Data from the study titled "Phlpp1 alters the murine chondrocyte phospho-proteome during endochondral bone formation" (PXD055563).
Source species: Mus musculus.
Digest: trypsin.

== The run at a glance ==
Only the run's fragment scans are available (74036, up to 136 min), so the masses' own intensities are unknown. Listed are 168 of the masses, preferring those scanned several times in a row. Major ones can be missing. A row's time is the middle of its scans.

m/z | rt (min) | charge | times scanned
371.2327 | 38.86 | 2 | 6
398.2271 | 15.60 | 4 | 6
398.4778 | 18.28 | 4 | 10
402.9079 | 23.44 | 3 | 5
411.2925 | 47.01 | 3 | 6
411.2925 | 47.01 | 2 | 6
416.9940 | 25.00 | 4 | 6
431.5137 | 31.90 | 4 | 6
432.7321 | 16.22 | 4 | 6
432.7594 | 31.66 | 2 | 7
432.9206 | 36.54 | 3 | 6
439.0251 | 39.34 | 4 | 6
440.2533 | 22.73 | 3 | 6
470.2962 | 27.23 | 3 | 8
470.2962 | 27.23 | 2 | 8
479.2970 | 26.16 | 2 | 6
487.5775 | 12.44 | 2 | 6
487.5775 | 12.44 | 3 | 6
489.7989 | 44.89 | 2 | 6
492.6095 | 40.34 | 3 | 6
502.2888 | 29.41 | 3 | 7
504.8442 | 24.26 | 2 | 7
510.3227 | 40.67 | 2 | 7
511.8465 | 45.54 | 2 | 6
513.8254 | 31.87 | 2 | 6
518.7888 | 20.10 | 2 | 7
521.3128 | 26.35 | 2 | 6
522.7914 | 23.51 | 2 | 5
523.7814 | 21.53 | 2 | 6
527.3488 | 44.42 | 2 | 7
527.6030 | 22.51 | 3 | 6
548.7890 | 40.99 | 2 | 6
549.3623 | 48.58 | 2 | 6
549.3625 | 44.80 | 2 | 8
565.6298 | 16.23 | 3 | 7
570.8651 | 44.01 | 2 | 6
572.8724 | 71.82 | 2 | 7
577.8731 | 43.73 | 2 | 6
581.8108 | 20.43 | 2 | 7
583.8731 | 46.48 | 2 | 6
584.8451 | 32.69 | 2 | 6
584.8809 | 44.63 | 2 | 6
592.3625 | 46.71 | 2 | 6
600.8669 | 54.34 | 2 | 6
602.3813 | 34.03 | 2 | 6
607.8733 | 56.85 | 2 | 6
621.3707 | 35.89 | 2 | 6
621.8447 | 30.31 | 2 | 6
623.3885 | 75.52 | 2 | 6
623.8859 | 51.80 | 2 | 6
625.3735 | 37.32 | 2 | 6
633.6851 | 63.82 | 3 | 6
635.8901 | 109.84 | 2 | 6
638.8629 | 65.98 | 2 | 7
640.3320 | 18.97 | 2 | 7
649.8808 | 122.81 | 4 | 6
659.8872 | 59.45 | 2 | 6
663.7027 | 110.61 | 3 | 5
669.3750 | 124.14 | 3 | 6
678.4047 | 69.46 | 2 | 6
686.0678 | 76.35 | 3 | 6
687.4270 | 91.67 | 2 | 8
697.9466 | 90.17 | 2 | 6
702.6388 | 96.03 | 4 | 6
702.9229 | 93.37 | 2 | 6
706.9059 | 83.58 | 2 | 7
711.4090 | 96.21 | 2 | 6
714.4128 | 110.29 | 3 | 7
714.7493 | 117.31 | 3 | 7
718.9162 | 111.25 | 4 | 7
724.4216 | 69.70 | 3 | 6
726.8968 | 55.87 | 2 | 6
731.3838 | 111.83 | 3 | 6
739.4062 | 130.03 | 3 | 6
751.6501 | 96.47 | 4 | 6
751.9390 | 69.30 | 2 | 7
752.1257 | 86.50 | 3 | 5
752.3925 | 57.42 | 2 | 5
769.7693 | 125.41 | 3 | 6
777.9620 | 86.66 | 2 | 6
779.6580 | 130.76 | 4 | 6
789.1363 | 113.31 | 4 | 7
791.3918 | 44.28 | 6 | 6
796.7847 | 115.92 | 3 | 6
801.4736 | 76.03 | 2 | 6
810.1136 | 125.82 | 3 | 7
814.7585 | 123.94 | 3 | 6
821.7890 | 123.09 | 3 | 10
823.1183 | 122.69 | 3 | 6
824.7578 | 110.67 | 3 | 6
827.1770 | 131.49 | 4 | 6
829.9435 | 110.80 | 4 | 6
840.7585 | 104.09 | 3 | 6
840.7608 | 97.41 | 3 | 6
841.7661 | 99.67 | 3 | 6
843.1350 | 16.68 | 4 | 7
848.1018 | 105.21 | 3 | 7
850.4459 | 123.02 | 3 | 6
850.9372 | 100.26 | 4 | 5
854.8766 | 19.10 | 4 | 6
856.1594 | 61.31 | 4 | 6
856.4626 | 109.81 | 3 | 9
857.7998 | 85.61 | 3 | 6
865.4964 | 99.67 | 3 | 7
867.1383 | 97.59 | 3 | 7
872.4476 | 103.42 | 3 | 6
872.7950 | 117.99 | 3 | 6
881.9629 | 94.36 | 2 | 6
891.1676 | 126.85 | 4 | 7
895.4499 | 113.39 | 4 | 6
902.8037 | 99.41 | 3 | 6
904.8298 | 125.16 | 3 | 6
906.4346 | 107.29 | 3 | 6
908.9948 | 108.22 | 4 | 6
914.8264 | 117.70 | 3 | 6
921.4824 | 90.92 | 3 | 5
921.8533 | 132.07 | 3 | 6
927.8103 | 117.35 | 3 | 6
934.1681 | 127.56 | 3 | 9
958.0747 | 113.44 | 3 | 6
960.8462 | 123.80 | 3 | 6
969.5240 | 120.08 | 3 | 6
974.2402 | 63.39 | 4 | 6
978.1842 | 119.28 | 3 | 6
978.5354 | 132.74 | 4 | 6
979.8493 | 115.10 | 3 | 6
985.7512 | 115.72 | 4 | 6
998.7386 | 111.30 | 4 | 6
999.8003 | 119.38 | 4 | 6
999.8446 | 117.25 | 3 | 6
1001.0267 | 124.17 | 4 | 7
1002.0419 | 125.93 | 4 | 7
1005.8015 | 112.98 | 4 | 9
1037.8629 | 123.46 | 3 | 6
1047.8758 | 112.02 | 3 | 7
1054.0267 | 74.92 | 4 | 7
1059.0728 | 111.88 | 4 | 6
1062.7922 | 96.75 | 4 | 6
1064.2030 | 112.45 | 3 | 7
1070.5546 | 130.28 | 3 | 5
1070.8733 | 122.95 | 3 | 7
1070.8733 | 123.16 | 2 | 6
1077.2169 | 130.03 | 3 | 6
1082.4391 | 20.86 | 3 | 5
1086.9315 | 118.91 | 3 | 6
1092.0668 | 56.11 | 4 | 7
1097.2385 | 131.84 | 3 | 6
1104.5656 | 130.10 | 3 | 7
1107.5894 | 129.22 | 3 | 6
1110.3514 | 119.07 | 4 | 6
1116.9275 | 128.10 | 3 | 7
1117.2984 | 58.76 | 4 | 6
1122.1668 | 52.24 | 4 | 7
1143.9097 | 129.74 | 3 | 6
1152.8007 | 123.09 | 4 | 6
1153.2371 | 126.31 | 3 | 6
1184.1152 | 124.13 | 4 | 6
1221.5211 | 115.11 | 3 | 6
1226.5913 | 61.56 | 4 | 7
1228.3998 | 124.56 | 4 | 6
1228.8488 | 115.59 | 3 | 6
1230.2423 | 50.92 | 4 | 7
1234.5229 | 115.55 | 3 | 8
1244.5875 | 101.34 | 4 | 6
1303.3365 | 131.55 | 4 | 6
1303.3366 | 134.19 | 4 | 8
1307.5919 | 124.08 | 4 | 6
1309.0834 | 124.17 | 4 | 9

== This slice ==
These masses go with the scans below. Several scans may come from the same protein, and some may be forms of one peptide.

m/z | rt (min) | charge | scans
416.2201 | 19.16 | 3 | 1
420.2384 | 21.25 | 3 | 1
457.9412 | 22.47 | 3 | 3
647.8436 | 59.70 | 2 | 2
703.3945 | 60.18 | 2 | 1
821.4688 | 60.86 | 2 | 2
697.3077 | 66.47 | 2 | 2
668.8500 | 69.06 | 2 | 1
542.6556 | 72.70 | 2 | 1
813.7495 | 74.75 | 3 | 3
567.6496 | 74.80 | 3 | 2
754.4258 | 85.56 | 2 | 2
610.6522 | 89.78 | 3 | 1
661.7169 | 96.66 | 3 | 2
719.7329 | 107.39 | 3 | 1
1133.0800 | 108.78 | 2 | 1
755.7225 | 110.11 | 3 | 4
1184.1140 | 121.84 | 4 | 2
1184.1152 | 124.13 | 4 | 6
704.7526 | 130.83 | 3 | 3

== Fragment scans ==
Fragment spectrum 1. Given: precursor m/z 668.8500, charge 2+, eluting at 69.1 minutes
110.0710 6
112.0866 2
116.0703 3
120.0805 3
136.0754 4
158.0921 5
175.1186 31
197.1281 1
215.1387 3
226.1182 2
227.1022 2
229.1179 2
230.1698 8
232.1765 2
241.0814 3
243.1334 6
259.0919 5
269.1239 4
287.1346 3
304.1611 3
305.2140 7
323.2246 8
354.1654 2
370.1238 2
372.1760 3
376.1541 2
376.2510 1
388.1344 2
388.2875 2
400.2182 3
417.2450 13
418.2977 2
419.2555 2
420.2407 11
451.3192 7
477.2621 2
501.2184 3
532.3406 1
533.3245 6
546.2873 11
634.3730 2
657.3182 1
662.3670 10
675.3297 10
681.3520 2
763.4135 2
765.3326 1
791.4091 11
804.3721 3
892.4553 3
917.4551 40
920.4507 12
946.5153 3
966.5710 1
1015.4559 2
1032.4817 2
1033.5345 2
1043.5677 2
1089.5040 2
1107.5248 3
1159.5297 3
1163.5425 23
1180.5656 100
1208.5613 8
Likeliest peptide: (+304.21)-DLEEELER - high, 99%
Protein: Melanoma inhibitory activity protein 2 (Mia2, Q91ZV0)
Fragment matches:
- 917.4551: y7
- 175.1186: y1
- 417.2450: y3
- 920.4507: b5
- 791.4091: b4
- 420.2407: b1
- 546.2873: y4
- 675.3297: y5
- 662.3670: b3
- 305.2140: tag ion
- 533.3245: b2
- 243.1334: internal-LE
- 158.0921: y1-NH3
- 259.0919: internal-EE
- 304.1611: y2
- 215.1387: internal-LE-CO
- 372.1760: internal-LEE
- 241.0814: internal-EE-H2O
- 287.1346: y2-NH3
- 892.4553: a5
- 400.2182: y3-NH3
- 501.2184: internal-LEEE
- 804.3721: y6
- 388.1344: internal-EEE
- 1033.5345: b6
- 763.4135: a4
- 354.1654: internal-LEE-H2O
- 370.1238: internal-EEE-H2O
- 112.0866: Imm-R-NH3
- 634.3730: a3
- 657.3182: y5-H2O

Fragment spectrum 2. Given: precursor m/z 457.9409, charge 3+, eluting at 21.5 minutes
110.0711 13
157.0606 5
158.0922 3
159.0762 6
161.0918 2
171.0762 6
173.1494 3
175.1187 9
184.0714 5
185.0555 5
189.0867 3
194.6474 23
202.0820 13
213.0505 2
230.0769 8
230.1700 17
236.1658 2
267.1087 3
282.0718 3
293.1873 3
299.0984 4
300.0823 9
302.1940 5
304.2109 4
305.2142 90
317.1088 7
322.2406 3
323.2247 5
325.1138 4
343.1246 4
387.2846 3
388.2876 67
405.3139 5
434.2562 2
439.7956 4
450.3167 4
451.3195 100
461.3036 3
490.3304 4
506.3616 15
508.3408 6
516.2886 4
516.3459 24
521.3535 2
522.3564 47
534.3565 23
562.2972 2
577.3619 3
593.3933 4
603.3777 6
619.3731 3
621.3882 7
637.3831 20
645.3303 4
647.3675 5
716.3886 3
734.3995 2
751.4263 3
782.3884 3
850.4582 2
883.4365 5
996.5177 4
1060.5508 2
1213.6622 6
Likeliest peptide: K(+304.21)TSNDAK(+304.21) - medium, 75%; or (+304.21)-KTSNDAK(+304.21) - very low, 10%; or other - very low, 15%
The fragments leave the site open.
Protein: Protein disulfide-isomerase A4 (Pdia4, P08003)
Fragment matches for the first candidate:
- 451.3195: y1
- 305.2142: tag ion
- 522.3564: y2
- 516.3459: b2-H2O
- 534.3565: b2
- 637.3831: y3
- 506.3616: a2
- 202.0820: internal-SN
- 230.0769: internal-ND
- 317.1088: internal-SND
- 621.3882: b3
- 603.3777: b3-H2O
- 171.0762: internal-TS-H2O
- 405.3139: a1
- 302.1940: b3-H2O 2+
- 184.0714: internal-SN-H2O
- 593.3933: a3
- 299.0984: internal-SND-H2O
- 619.3731: y3-H2O
- 189.0867: internal-TS
- 751.4263: y4
- 161.0918: internal-TS-CO
- 734.3995: y4-NH3
- 850.4582: b5

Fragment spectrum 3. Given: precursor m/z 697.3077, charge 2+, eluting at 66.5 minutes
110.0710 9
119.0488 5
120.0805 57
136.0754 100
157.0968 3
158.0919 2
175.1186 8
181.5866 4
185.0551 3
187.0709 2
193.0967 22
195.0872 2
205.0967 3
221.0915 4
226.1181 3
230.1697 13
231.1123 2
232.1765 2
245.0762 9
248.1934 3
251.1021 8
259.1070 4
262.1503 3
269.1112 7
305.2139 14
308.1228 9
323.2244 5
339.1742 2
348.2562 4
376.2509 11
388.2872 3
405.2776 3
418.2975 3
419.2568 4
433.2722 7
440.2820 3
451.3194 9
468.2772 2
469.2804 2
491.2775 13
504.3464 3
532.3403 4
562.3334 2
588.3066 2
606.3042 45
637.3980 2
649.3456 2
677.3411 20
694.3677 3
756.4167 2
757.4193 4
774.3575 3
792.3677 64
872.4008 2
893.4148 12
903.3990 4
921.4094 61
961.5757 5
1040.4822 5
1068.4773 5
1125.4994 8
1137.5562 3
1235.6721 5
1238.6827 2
Likeliest peptide: (+304.21)-ADDADEFGYS - high, 99%
Protein: Staphylococcal nuclease domain-containing protein 1 (Snd1, Q78PY7)
Fragment matches:
- 136.0754: Imm-Y
- 792.3677: b5
- 921.4094: b6
- 120.0805: Imm-F
- 606.3042: b3
- 193.0967: internal-GY-CO
- 677.3411: b4
- 305.2139: tag ion
- 491.2775: b2
- 893.4148: a6
- 376.2509: b1
- 308.1228: y3-H2O
- 245.0762: internal-DE
- 251.1021: y2-H2O
- 1125.4994: b8
- 269.1112: y2
- 1068.4773: b7
- 1040.4822: a7
- 221.0915: internal-GY
- 903.3990: b6-H2O
- 348.2562: a1
- 205.0967: internal-FG
- 774.3575: b5-H2O
- 649.3456: a4
- 187.0709: internal-DA

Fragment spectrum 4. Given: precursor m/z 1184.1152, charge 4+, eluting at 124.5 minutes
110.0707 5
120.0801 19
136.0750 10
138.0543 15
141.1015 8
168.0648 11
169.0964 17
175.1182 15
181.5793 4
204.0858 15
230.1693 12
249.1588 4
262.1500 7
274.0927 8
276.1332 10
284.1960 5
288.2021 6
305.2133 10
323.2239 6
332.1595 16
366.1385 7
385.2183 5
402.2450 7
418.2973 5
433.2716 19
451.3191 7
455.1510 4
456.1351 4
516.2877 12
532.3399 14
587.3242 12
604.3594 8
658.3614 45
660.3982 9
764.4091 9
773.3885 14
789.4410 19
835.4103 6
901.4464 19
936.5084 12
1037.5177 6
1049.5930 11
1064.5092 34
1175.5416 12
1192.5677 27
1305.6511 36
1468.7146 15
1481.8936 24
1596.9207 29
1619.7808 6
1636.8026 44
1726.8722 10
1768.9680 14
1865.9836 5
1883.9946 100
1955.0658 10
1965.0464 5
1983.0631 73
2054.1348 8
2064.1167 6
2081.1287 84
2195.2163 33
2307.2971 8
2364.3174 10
Likeliest peptide: (+304.21)-QVQEFLK(+304.21)DGDDVVIIGLFQGDGDPAYLQYQDAANNLR - high, 99%
Protein: Protein disulfide-isomerase A4 (Pdia4, P08003)
Fragment matches:
- 1883.9946: b11
- 1983.0631: b12
- 658.3614: y6
- 1636.8026: y14
- 1305.6511: y11
- 1064.5092: y9
- 2195.2163: b14
- 1596.9207: b8
- 1192.5677: y10
- 1481.8936: b7
- 433.2716: b1
- 789.4410: b4
- 120.0801: Imm-F
- 901.4464: y8
- 169.0964: internal-PA
- 332.1595: internal-PAY
- 1468.7146: y12
- 175.1182: y1
- 1768.9680: b10
- 532.3399: b2
- 773.3885: y7
- 1175.5416: y10-NH3
- 936.5084: b5
- 587.3242: y5
- 516.2877: y4
- 1049.5930: b6
- 305.2133: tag ion
- 136.0750: Imm-Y
- 276.1332: internal-FQ
- 1955.0658: a12
- 660.3982: b3
- 141.1015: internal-PA-CO
- 402.2450: y3
- 1619.7808: y14-NH3
- 288.2021: y2
- 2064.1167: b13-H2O
- 1865.9836: b11-H2O
- 284.1960: internal-IIG
- 1965.0464: b12-H2O
- 385.2183: y3-NH3

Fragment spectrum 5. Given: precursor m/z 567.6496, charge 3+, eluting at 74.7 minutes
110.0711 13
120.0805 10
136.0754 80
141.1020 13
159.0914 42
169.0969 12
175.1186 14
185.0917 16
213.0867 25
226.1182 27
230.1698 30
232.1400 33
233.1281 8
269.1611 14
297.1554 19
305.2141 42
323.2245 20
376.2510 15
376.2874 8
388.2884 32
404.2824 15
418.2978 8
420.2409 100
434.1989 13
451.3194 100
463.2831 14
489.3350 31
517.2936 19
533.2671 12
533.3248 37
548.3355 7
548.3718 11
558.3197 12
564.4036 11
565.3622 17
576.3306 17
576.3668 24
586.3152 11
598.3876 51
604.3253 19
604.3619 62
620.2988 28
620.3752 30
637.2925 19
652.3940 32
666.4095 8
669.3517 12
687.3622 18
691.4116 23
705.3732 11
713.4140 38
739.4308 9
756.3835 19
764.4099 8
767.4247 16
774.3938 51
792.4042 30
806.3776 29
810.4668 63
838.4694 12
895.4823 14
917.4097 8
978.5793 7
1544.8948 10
Likeliest peptide: (+304.21)-DPSTSVPDFK(+304.21) - high, 99%
Protein: Serine/threonine-protein phosphatase 6 regulatory subunit 1 (Ppp6r1, Q7TSI3)
Fragment matches:
- 420.2409: b1
- 451.3194: y1
- 810.4668: y4
- 774.3938: b5-H2O
- 598.3876: y2
- 305.2141: tag ion
- 713.4140: y3
- 792.4042: b5
- 604.3253: b3
- 517.2936: b2
- 687.3622: b4-H2O
- 576.3306: a3
- 705.3732: b4
- 586.3152: b3-H2O
- 120.0805: Imm-F
- 764.4099: a5

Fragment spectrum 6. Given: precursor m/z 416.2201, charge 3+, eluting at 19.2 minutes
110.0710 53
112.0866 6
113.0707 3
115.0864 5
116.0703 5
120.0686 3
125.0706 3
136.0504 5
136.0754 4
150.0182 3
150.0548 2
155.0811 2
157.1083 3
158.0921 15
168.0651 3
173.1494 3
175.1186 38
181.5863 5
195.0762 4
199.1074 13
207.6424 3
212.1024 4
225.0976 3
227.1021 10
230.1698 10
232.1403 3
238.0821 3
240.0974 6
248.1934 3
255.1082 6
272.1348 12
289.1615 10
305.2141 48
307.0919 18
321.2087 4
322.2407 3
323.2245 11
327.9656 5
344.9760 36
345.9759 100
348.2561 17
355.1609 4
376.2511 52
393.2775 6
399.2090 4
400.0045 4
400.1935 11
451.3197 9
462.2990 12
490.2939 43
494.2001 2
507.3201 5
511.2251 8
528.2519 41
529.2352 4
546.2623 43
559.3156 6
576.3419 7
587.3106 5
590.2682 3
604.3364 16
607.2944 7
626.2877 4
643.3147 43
Likeliest peptide: (+304.21)-ANNPEQNR - high, 99%
Protein: Staphylococcal nuclease domain-containing protein 1 (Snd1, Q78PY7)
Fragment matches:
- 376.2511: b1
- 305.2141: tag ion
- 643.3147: y5
- 490.2939: b2
- 546.2623: y4
- 528.2519: y4-H2O
- 175.1186: y1
- 348.2561: a1
- 604.3364: b3
- 158.0921: y1-NH3
- 199.1074: internal-PE-CO
- 272.1348: y2-NH3
- 462.2990: a2
- 400.1935: y3-NH3
- 289.1615: y2
- 227.1021: internal-PE
- 576.3419: a3
- 112.0866: Imm-R-NH3
- 587.3106: b3-NH3
- 212.1024: internal-NP
- 355.1609: internal-PEQ
- 529.2352: y4-NH3
- 399.2090: y3-H2O
- 626.2877: y5-NH3
- 157.1083: y1-H2O

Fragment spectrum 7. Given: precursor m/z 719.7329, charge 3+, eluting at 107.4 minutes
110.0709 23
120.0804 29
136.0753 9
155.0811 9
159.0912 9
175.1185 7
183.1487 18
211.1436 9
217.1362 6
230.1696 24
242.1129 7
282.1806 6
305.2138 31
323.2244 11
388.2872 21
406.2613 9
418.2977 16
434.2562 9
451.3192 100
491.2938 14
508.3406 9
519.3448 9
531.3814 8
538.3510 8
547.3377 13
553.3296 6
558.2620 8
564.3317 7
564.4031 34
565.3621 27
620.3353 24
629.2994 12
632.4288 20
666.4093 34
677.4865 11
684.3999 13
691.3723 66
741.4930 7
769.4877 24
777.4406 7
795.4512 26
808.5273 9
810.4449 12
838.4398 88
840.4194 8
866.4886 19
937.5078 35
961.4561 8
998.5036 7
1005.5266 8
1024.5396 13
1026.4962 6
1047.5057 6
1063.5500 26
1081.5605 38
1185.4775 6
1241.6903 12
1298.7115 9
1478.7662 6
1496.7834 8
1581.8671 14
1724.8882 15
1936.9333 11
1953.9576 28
Likeliest peptide: (+304.21)-WEAFVSGPLAETNK(+304.21) - high, 99%
Protein: Serine/threonine-protein phosphatase 6 regulatory subunit 1 (Ppp6r1, Q7TSI3)
Fragment matches:
- 451.3192: y1
- 838.4398: b4
- 691.3723: b3
- 1081.5605: b7
- 937.5078: b5
- 666.4093: y3
- 305.2138: tag ion
- 120.0804: Imm-F
- 565.3621: y2
- 795.4512: y4
- 1063.5500: b7-H2O
- 620.3353: b2
- 866.4886: y5
- 183.1487: internal-PL-CO
- 491.2938: b1
- 1024.5396: b6
- 810.4449: a4
- 159.0912: Imm-W
- 211.1436: internal-PL
- 155.0811: internal-GP
- 777.4406: y4-H2O
- 242.1129: internal-SGP
- 282.1806: internal-PLA

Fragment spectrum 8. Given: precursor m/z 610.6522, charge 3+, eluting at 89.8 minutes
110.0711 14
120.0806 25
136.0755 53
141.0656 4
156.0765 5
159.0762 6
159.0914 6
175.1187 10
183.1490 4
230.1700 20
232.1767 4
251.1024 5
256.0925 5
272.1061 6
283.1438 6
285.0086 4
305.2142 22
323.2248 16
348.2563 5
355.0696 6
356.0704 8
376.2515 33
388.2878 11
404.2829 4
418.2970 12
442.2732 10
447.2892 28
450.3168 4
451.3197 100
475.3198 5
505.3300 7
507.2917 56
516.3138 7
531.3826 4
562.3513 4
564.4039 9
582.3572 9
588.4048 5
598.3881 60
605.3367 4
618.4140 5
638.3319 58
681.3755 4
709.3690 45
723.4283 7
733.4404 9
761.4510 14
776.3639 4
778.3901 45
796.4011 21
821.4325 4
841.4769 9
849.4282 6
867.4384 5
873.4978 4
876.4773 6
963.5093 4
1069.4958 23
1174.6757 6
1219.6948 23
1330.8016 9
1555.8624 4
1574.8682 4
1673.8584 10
Likeliest peptide: (+304.21)-AMMASASDYFK(+304.21) - high, 99%
Protein: Kelch-like protein 9 (Klhl9, Q6ZPT1)
Fragment matches:
- 451.3197: y1
- 598.3881: y2
- 638.3319: b3
- 507.2917: b2
- 136.0755: Imm-Y
- 778.3901: b5-H2O
- 709.3690: b4
- 376.2515: b1
- 120.0806: Imm-F
- 1069.4958: b8
- 305.2142: tag ion
- 796.4011: b5
- 761.4510: y3
- 159.0762: internal-AS
- 876.4773: y4
- 849.4282: b6-H2O
- 867.4384: b6
- 348.2563: a1
- 141.0656: internal-AS-H2O
- 963.5093: y5
- 681.3755: a4

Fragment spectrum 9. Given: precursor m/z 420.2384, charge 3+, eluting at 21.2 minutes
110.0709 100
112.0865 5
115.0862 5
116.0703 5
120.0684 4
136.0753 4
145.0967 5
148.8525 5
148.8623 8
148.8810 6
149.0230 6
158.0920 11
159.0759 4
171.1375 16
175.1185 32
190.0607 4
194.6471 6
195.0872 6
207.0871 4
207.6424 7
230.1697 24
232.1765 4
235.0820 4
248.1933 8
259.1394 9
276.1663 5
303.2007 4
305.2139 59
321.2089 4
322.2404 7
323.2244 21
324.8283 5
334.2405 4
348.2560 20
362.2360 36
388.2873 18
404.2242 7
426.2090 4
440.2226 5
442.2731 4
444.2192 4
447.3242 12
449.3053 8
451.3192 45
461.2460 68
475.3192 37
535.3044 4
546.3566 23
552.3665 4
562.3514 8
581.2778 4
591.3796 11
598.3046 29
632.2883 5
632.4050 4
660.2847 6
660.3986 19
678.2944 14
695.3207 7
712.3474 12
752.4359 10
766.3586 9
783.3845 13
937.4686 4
Likeliest peptide: (+304.21)-GLANHGQTR with an M+1 precursor - high, 99%
Protein: Metastasis-associated protein MTA1 (Mta1, Q8K4B0)
Fragment matches:
- 110.0709: Imm-H
- 461.2460: y4
- 305.2139: tag ion
- 475.3192: b2
- 362.2360: b1
- 175.1185: y1
- 598.3046: y5
- 546.3566: b3
- 660.3986: b4
- 783.3845: y7
- 447.3242: a2
- 712.3474: y6
- 158.0920: y1-NH3
- 259.1394: y2-NH3
- 766.3586: y7-NH3
- 695.3207: y6-NH3
- 404.2242: y3
- 195.0872: internal-HG
- 276.1663: y2
- 112.0865: Imm-R-NH3
- 440.2226: y8-NH3 2+
- 444.2192: y4-NH3
- 632.4050: a4
- 334.2405: a1
- 581.2778: y5-NH3

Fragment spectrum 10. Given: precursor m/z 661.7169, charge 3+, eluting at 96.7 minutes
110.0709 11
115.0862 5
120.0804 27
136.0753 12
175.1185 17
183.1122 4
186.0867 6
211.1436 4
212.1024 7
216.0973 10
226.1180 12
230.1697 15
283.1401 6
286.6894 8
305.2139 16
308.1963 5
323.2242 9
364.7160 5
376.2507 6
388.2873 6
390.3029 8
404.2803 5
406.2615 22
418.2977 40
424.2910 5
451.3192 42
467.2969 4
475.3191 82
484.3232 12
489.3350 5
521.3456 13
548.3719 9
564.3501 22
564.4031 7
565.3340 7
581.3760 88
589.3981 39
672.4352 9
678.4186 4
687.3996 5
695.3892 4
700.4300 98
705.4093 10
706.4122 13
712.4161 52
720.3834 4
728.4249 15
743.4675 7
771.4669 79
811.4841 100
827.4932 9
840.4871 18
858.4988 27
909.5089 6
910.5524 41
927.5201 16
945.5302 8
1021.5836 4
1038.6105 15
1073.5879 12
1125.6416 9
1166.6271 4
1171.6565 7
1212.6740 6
Likeliest peptide: (+304.21)-LGPQASSQVVMPPLVR - high, 99%
Protein: Transcriptional repressor p66 alpha (Gatad2a, Q8CHY6)
Fragment matches:
- 811.4841: y7
- 700.4300: b4
- 581.3760: y5
- 475.3191: b2
- 771.4669: b5
- 712.4161: y6
- 910.5524: y8
- 418.2977: b1
- 858.4988: b6
- 564.3501: y5-NH3
- 840.4871: b6-H2O
- 175.1185: y1
- 927.5201: b7-H2O
- 305.2139: tag ion
- 1038.6105: y9
- 484.3232: y4
- 226.1180: internal-PQ
- 1073.5879: b8
- 216.0973: internal-SQ
- 1125.6416: y10
- 672.4352: a4
- 390.3029: a1
- 945.5302: b7
- 743.4675: a5
- 1212.6740: y11
- 283.1401: internal-GPQ
- 308.1963: internal-PPL
- 695.3892: y6-NH3
- 1021.5836: y9-NH3
- 467.2969: y4-NH3
- 211.1436: internal-PL

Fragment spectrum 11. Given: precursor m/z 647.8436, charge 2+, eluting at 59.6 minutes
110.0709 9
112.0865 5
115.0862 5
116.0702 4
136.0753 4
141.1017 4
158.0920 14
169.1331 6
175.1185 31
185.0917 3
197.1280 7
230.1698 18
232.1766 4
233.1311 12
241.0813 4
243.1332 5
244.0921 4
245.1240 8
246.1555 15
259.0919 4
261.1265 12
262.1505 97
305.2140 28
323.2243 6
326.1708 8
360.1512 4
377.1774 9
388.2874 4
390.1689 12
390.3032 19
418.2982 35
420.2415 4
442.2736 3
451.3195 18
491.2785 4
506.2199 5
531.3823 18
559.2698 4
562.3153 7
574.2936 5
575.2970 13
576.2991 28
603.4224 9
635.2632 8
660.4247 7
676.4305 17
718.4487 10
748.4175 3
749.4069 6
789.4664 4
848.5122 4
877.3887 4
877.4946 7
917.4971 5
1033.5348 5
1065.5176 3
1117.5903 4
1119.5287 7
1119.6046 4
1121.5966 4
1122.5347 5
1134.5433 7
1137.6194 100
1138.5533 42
Likeliest peptide: (+304.21)-LLEEEDSR - high, 99%
Protein: Coiled-coil domain-containing protein 124 (Ccdc124, Q9D8X2)
Fragment matches:
- 262.1505: y2
- 418.2982: b1
- 175.1185: y1
- 305.2140: tag ion
- 390.3032: a1
- 531.3823: b2
- 158.0920: y1-NH3
- 377.1774: y3
- 245.1240: y2-NH3
- 635.2632: y5
- 660.4247: b3
- 112.0865: Imm-R-NH3
- 506.2199: y4
- 1033.5348: b6
- 877.3887: y7
- 789.4664: b4
- 360.1512: y3-NH3

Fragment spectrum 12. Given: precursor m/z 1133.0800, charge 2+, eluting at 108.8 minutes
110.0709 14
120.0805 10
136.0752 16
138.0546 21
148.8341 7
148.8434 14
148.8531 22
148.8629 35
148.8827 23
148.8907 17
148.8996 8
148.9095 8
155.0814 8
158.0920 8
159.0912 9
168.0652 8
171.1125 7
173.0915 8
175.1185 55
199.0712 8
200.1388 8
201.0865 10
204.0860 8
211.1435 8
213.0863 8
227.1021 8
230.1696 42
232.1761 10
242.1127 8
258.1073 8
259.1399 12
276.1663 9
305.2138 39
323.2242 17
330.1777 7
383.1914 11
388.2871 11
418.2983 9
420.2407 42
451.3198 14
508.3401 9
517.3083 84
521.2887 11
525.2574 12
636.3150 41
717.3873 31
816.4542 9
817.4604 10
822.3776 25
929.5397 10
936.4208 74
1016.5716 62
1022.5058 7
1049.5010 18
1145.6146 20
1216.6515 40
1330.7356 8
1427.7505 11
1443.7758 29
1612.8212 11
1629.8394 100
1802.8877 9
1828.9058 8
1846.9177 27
Likeliest peptide: (+304.21)-DTN(+0.98)GENIAESLVAEGLATR - high, 99%
Protein: Staphylococcal nuclease domain-containing protein 1 (Snd1, Q78PY7)
Fragment matches:
- 1629.8394: y16
- 517.3083: y5
- 936.4208: b6
- 1016.5716: y10
- 175.1185: y1
- 420.2407: b1
- 636.3150: b3
- 1216.6515: y12
- 305.2138: tag ion
- 717.3873: y7
- 1443.7758: y14
- 822.3776: b5
- 1145.6146: y11
- 1049.5010: b7
- 259.1399: y2-NH3
- 1612.8212: y16-NH3
- 521.2887: b2
- 929.5397: y9
- 201.0865: internal-AE
- 276.1663: y2
- 816.4542: y8
- 155.0814: internal-AT-H2O
- 258.1073: internal-AEG
- 158.0920: y1-NH3
- 173.0915: internal-AT
- 171.1125: internal-VA
- 330.1777: y3-NH3

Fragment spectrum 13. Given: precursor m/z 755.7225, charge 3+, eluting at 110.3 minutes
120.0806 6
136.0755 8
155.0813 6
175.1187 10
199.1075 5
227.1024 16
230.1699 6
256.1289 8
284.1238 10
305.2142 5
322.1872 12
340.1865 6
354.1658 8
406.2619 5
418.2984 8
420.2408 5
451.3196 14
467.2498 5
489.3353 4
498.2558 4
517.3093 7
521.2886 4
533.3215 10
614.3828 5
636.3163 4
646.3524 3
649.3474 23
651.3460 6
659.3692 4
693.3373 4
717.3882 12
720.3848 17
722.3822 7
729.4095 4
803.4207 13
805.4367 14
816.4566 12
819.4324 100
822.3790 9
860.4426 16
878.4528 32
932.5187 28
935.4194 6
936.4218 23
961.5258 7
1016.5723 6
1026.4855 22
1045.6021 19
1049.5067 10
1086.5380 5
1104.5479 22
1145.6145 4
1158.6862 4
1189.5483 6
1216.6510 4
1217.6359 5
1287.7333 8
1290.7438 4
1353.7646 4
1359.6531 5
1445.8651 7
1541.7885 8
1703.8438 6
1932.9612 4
Same neutral mass as scan 12, in a different charge state, but 2 min later. Shared peaks include that scan's b7, y1, y5, y7, y8, y10, y11 and y12.
Likeliest peptide: (+304.21)-DTN(+0.98)GENIAESLVAEGLATR - high, 99%
Protein: Staphylococcal nuclease domain-containing protein 1 (Snd1, Q78PY7)
Fragment matches:
- 936.4218: b6
- 816.4566: y8
- 717.3882: y7
- 1049.5067: b7
- 175.1187: y1
- 822.3790: b5
- 517.3093: y5
- 1016.5723: y10
- 305.2142: tag ion
- 420.2408: b1
- 1145.6145: y11
- 693.3373: b4
- 1216.6510: y12
- 521.2886: b2
- 636.3163: b3
- 646.3524: y6

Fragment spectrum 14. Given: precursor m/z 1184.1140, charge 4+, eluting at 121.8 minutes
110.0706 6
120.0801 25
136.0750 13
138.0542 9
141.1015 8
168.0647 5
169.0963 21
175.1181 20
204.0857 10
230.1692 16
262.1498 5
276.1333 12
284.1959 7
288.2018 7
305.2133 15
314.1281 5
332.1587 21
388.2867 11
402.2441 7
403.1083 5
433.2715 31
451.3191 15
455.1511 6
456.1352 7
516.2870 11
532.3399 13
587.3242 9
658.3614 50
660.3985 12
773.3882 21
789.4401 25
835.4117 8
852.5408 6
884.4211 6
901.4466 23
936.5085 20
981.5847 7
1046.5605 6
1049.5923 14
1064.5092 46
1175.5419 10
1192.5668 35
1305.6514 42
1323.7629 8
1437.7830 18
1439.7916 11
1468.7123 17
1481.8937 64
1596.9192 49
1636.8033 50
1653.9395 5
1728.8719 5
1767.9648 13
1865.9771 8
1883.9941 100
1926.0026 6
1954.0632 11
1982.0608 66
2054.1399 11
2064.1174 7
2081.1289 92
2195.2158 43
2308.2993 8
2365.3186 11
The same precursor as scan 4, but 3 min earlier. The peaks in common include scan 4's y6, y7, y8, y9, y10, y11, y12 and y14.
Likeliest peptide: (+304.21)-QVQEFLK(+304.21)DGDDVVIIGLFQGDGDPAYLQYQDAANNLR - high, 99%
Protein: Protein disulfide-isomerase A4 (Pdia4, P08003)
Fragment matches:
- 1883.9941: b11
- 1481.8937: b7
- 1636.8033: y14
- 658.3614: y6
- 1596.9192: b8
- 1064.5092: y9
- 2195.2158: b14
- 1305.6514: y11
- 1192.5668: y10
- 433.2715: b1
- 789.4401: b4
- 120.0801: Imm-F
- 901.4466: y8
- 169.0963: internal-PA
- 773.3882: y7
- 332.1587: internal-PAY
- 936.5085: b5
- 175.1181: y1
- 1468.7123: y12
- 305.2133: tag ion
- 1049.5923: b6
- 532.3399: b2
- 136.0750: Imm-Y
- 276.1333: internal-FQ
- 660.3985: b3
- 516.2870: y4
- 2365.3186: b16
- 1175.5419: y10-NH3
- 587.3242: y5
- 141.1015: internal-PA-CO
- 2308.2993: b15
- 1865.9771: b11-H2O
- 288.2018: y2
- 2064.1174: b13-H2O
- 402.2441: y3
- 284.1959: internal-IIG
- 884.4211: y8-NH3
- 1653.9395: b9
- 403.1083: internal-DGDD

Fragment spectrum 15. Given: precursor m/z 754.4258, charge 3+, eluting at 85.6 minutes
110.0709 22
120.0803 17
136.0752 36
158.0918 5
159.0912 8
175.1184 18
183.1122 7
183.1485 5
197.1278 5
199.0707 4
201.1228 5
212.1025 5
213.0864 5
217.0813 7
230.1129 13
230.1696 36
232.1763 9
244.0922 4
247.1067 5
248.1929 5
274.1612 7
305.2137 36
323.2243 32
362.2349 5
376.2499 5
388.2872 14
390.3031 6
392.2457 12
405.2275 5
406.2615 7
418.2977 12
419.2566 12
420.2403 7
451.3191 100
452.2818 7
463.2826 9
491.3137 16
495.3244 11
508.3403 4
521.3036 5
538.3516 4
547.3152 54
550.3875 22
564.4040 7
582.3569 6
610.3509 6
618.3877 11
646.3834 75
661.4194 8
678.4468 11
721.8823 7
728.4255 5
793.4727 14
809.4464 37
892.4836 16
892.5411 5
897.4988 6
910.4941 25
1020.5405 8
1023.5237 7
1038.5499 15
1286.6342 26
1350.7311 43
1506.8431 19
Likeliest peptide: (+304.21)-NQVYTQLSEVDQVK(+304.21) with an M+2 precursor - high, 99%
Protein: Melanoma inhibitory activity protein 2 (Mia2, Q91ZV0)
Fragment matches:
- 451.3191: y1
- 646.3834: b3
- 547.3152: b2
- 809.4464: b4
- 136.0752: Imm-Y
- 305.2137: tag ion
- 910.4941: b5
- 550.3875: y2
- 892.4836: b5-H2O
- 1038.5499: b6
- 793.4727: y4
- 230.1129: internal-TQ
- 419.2566: b1
- 678.4468: y3
- 618.3877: a3
- 661.4194: y3-NH3
- 1020.5405: b6-H2O
- 217.0813: internal-SE
- 183.1122: internal-LS-H2O
- 201.1228: internal-LS
- 212.1025: internal-TQ-H2O
- 892.5411: y5
- 199.0707: internal-SE-H2O
- 244.0922: internal-DQ

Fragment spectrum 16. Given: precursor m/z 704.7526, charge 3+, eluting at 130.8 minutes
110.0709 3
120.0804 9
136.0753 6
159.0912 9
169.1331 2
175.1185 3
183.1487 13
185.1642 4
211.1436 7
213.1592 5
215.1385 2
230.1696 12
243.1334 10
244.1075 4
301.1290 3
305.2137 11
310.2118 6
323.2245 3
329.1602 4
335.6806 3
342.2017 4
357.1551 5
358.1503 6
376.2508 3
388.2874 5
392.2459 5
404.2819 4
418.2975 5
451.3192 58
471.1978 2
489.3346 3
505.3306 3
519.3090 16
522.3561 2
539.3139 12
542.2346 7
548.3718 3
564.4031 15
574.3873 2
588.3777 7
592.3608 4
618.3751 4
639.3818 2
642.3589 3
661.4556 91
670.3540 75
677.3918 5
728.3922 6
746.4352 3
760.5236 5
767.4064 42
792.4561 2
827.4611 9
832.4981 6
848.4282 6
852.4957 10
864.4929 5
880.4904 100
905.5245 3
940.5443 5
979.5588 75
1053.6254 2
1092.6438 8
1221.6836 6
Likeliest peptide: (+304.21)-SFMPIVLEMVPLK(+304.21) - high, 99%
Protein: Cytochrome c oxidase subunit 2 (Mtco2, P00405)
Fragment matches:
- 880.4904: b5
- 661.4556: y3
- 979.5588: b6
- 670.3540: b3
- 451.3192: y1
- 767.4064: b4
- 564.4031: y2
- 183.1487: internal-PI-CO
- 539.3139: b2
- 305.2137: tag ion
- 852.4957: y12-NH3 2+
- 243.1334: internal-LE
- 120.0804: Imm-F
- 1092.6438: b7
- 211.1436: internal-PI
- 310.2118: internal-PIV
- 1221.6836: b8
- 213.1592: internal-IV
- 760.5236: y4
- 392.2459: b1
- 342.2017: internal-VLE
- 185.1642: internal-IV-CO
- 642.3589: a3
- 215.1385: internal-LE-CO

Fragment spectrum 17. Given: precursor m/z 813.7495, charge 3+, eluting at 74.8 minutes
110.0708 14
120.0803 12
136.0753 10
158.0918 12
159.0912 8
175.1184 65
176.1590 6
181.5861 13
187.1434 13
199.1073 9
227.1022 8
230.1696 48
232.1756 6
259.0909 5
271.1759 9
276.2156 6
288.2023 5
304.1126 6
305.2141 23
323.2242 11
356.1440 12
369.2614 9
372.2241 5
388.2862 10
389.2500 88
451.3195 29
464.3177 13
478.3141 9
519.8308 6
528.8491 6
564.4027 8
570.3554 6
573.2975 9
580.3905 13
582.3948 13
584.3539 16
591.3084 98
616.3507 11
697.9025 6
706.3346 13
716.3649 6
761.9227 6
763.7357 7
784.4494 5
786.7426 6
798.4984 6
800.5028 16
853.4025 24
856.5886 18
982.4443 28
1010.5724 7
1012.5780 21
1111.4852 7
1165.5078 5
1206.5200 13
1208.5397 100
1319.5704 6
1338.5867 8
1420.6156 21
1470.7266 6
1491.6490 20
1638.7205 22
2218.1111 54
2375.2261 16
Likeliest peptide: (+304.21)-K(+304.21)FAM(+15.99)EPEEFDSDTLR - high, 99%
Protein: Protein disulfide-isomerase A4 (Pdia4, P08003)
Fragment matches:
- 1208.5397: y10
- 591.3084: y5
- 389.2500: y3
- 175.1184: y1
- 982.4443: y8
- 853.4025: y7
- 305.2141: tag ion
- 1638.7205: y14-CH4SO
- 1420.6156: y12-CH4SO
- 1491.6490: y13-CH4SO
- 856.5886: a2
- 706.3346: y6
- 120.0803: Imm-F
- 356.1440: internal-EPE
- 158.0918: y1-NH3
- 616.3507: b5 2+
- 271.1759: y2-NH3
- 478.3141: b3 2+
- 369.2614: b1 2+
- 199.1073: internal-EP-CO
- 573.2975: y5-H2O
- 227.1022: internal-EP
- 1111.4852: y9
- 304.1126: internal-SDT
- 1319.5704: y11-H2O
- 288.2023: y2
- 372.2241: y3-NH3
- 259.0909: internal-EE

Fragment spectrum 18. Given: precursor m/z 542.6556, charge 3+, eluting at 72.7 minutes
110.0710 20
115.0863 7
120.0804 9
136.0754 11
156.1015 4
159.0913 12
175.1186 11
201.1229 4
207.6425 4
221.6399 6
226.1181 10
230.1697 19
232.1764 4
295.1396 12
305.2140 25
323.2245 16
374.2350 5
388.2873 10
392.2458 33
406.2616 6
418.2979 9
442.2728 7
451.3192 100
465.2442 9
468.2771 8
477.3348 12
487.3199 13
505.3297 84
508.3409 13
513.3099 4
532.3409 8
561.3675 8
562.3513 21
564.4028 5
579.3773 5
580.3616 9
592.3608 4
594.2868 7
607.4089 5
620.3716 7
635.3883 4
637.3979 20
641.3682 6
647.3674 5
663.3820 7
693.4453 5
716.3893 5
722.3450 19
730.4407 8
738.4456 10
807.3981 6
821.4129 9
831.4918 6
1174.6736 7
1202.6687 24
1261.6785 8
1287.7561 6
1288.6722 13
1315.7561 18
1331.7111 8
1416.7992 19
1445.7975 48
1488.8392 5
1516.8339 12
Likeliest peptide: (+304.21)-SIPQSATWK(+304.21) - high, 99%
Protein: Transcriptional repressor p66 alpha (Gatad2a, Q8CHY6)
Fragment matches:
- 451.3192: y1
- 505.3297: b2
- 392.2458: b1
- 305.2140: tag ion
- 637.3979: y2
- 487.3199: b2-H2O
- 159.0913: Imm-W
- 477.3348: a2
- 738.4456: y3
- 730.4407: b4
- 620.3716: y2-NH3

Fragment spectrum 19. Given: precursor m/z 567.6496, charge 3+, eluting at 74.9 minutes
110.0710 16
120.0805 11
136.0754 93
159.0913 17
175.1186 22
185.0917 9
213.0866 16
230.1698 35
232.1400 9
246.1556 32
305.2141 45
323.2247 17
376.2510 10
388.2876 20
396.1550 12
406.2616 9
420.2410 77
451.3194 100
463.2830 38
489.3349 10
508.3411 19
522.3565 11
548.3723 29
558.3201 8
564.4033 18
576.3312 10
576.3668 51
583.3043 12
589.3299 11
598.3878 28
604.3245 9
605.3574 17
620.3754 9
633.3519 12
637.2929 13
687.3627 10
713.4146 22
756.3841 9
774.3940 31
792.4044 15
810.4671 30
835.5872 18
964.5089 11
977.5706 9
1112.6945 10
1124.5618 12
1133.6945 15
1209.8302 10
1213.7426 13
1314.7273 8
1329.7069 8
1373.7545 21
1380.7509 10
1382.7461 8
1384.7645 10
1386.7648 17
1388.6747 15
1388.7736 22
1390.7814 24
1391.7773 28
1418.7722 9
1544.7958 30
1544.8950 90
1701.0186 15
Same precursor as scan 5 and at about the same time. Recurring here: that scan's b1, b3, b5, y1, y2, y3 and y4.
Likeliest peptide: (+304.21)-DPSTSVPDFK(+304.21) - high, 99%
Protein: Serine/threonine-protein phosphatase 6 regulatory subunit 1 (Ppp6r1, Q7TSI3)
Fragment matches:
- 451.3194: y1
- 420.2410: b1
- 305.2141: tag ion
- 774.3940: b5-H2O
- 810.4671: y4
- 598.3878: y2
- 713.4146: y3
- 792.4044: b5
- 120.0805: Imm-F
- 687.3627: b4-H2O
- 576.3312: a3
- 604.3245: b3
Apparently also in the isolation window: (+304.21)-K(+304.21)VFETLEAR/3 at m/z 567.68, with y1 175.1186, y2 246.1556, y5 589.3299, y8 964.5089, b4 1112.6945, b5 1213.7426

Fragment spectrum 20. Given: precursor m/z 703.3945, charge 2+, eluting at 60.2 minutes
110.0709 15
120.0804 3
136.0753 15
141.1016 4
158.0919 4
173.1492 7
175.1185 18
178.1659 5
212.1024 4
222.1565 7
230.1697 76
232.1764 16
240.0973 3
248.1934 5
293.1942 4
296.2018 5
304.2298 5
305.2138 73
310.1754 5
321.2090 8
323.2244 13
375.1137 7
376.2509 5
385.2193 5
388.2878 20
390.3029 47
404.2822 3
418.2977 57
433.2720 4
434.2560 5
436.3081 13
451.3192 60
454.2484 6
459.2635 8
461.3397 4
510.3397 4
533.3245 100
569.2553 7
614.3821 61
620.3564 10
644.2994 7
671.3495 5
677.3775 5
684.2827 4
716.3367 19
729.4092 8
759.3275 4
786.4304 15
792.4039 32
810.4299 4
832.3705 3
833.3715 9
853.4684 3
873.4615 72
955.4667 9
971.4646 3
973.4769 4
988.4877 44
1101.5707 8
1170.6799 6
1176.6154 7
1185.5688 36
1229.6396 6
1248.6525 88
Likeliest peptide: (+304.21)-LN(+0.98)SGDYK(+304.21) - high, 99%
Protein: Staphylococcal nuclease domain-containing protein 1 (Snd1, Q78PY7)
Fragment matches:
- 533.3245: b2
- 305.2138: tag ion
- 873.4615: y5
- 614.3821: y2
- 451.3192: y1
- 418.2977: b1
- 390.3029: a1
- 988.4877: y6
- 792.4039: b5
- 786.4304: y4
- 136.0753: Imm-Y
- 620.3564: b3
- 955.4667: b6
- 729.4092: y3
- 375.1137: internal-N(+0.98)SGD
- 677.3775: b4
- 971.4646: y6-NH3

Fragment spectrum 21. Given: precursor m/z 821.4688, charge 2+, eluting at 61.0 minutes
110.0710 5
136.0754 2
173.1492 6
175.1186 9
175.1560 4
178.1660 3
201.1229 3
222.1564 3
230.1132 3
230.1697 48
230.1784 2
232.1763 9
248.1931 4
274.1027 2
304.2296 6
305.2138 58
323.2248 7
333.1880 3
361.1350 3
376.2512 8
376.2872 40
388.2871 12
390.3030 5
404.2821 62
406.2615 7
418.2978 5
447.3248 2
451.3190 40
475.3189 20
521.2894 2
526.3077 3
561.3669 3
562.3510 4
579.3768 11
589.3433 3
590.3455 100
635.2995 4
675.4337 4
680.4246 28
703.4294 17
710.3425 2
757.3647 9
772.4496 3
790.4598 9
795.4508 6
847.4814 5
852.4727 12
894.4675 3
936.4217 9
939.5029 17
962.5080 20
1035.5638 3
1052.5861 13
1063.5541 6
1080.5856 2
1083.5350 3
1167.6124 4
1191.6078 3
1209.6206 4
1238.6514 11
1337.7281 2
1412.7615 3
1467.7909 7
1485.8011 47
Likeliest peptide: (+304.21)-VADISGDTQK(+304.21) - high, 99%
Protein: Staphylococcal nuclease domain-containing protein 1 (Snd1, Q78PY7)
Fragment matches:
- 590.3455: b3
- 404.2821: b1
- 305.2138: tag ion
- 451.3190: y1
- 376.2872: a1
- 680.4246: y3
- 962.5080: b7
- 475.3189: b2
- 939.5029: y6
- 703.4294: b4
- 1052.5861: y7
- 852.4727: y5
- 579.3768: y2
- 1238.6514: y9
- 790.4598: b5
- 1063.5541: b8
- 795.4508: y4
- 847.4814: b6
- 1167.6124: y8
- 675.4337: a4
- 562.3510: a3
- 230.1132: internal-TQ
- 361.1350: internal-SGDT
- 1191.6078: b9
- 201.1229: internal-IS
- 772.4496: b5-H2O
- 1035.5638: y7-NH3
- 561.3669: y2-H2O
- 447.3248: a2
- 274.1027: internal-GDT

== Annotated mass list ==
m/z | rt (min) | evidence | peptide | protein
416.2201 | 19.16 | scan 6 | (+304.21)-ANNPEQNR | Snd1
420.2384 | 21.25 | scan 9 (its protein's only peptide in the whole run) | (+304.21)-GLANHGQTR with an M+1 precursor | Mta1 (rests on one peptide)
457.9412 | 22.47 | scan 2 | K(+304.21)TSNDAK(+304.21) (site uncertain) | Pdia4
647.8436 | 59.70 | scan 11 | (+304.21)-LLEEEDSR | Ccdc124
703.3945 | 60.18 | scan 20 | (+304.21)-LN(+0.98)SGDYK(+304.21) | Snd1
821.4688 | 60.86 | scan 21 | (+304.21)-VADISGDTQK(+304.21) | Snd1
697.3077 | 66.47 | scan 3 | (+304.21)-ADDADEFGYS | Snd1
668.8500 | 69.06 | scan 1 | (+304.21)-DLEEELER | Mia2
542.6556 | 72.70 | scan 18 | (+304.21)-SIPQSATWK(+304.21) | Gatad2a
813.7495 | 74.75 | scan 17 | (+304.21)-K(+304.21)FAM(+15.99)EPEEFDSDTLR | Pdia4
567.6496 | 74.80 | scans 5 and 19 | (+304.21)-DPSTSVPDFK(+304.21) | Ppp6r1
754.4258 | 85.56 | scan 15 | (+304.21)-NQVYTQLSEVDQVK(+304.21) with an M+2 precursor | Mia2
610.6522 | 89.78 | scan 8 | (+304.21)-AMMASASDYFK(+304.21) | Klhl9
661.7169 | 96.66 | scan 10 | (+304.21)-LGPQASSQVVMPPLVR | Gatad2a
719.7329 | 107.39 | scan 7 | (+304.21)-WEAFVSGPLAETNK(+304.21) | Ppp6r1
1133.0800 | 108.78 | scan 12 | (+304.21)-DTN(+0.98)GENIAESLVAEGLATR | Snd1
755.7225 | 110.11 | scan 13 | (+304.21)-DTN(+0.98)GENIAESLVAEGLATR | Snd1
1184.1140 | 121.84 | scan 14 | (+304.21)-QVQEFLK(+304.21)DGDDVVIIGLFQGDGDPAYLQYQDAANNLR | Pdia4
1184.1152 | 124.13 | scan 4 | (+304.21)-QVQEFLK(+304.21)DGDDVVIIGLFQGDGDPAYLQYQDAANNLR | Pdia4
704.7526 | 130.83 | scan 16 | (+304.21)-SFMPIVLEMVPLK(+304.21) | Mtco2

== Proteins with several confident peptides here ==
- Scans 1 and 15: 2 peptides of Melanoma inhibitory activity protein 2 (Mia2, Q91ZV0). These scans cover residues 929-942 and 1032-1039 of its 1396 residues.
- Scans 2, 4, 14 and 17: 3 peptides of Protein disulfide-isomerase A4 (Pdia4, P08003). These scans cover residues 288-324, 394-400 and 478-492 of its 638 residues.
- Scans 3, 6, 12, 13, 20 and 21: 5 peptides of Staphylococcal nuclease domain-containing protein 1 (Snd1, Q78PY7). These scans cover residues 117-135, 141-148, 360-366, 504-513 and 900-909 of its 910 residues.
- Scans 5, 7 and 19: 2 peptides of Serine/threonine-protein phosphatase 6 regulatory subunit 1 (Ppp6r1, Q7TSI3). These scans cover residues 502-515 and 804-813 of its 856 residues.
- Scans 10 and 18: 2 peptides of Transcriptional repressor p66 alpha (Gatad2a, Q8CHY6). These scans cover residues 230-245 and 621-629 of its 629 residues.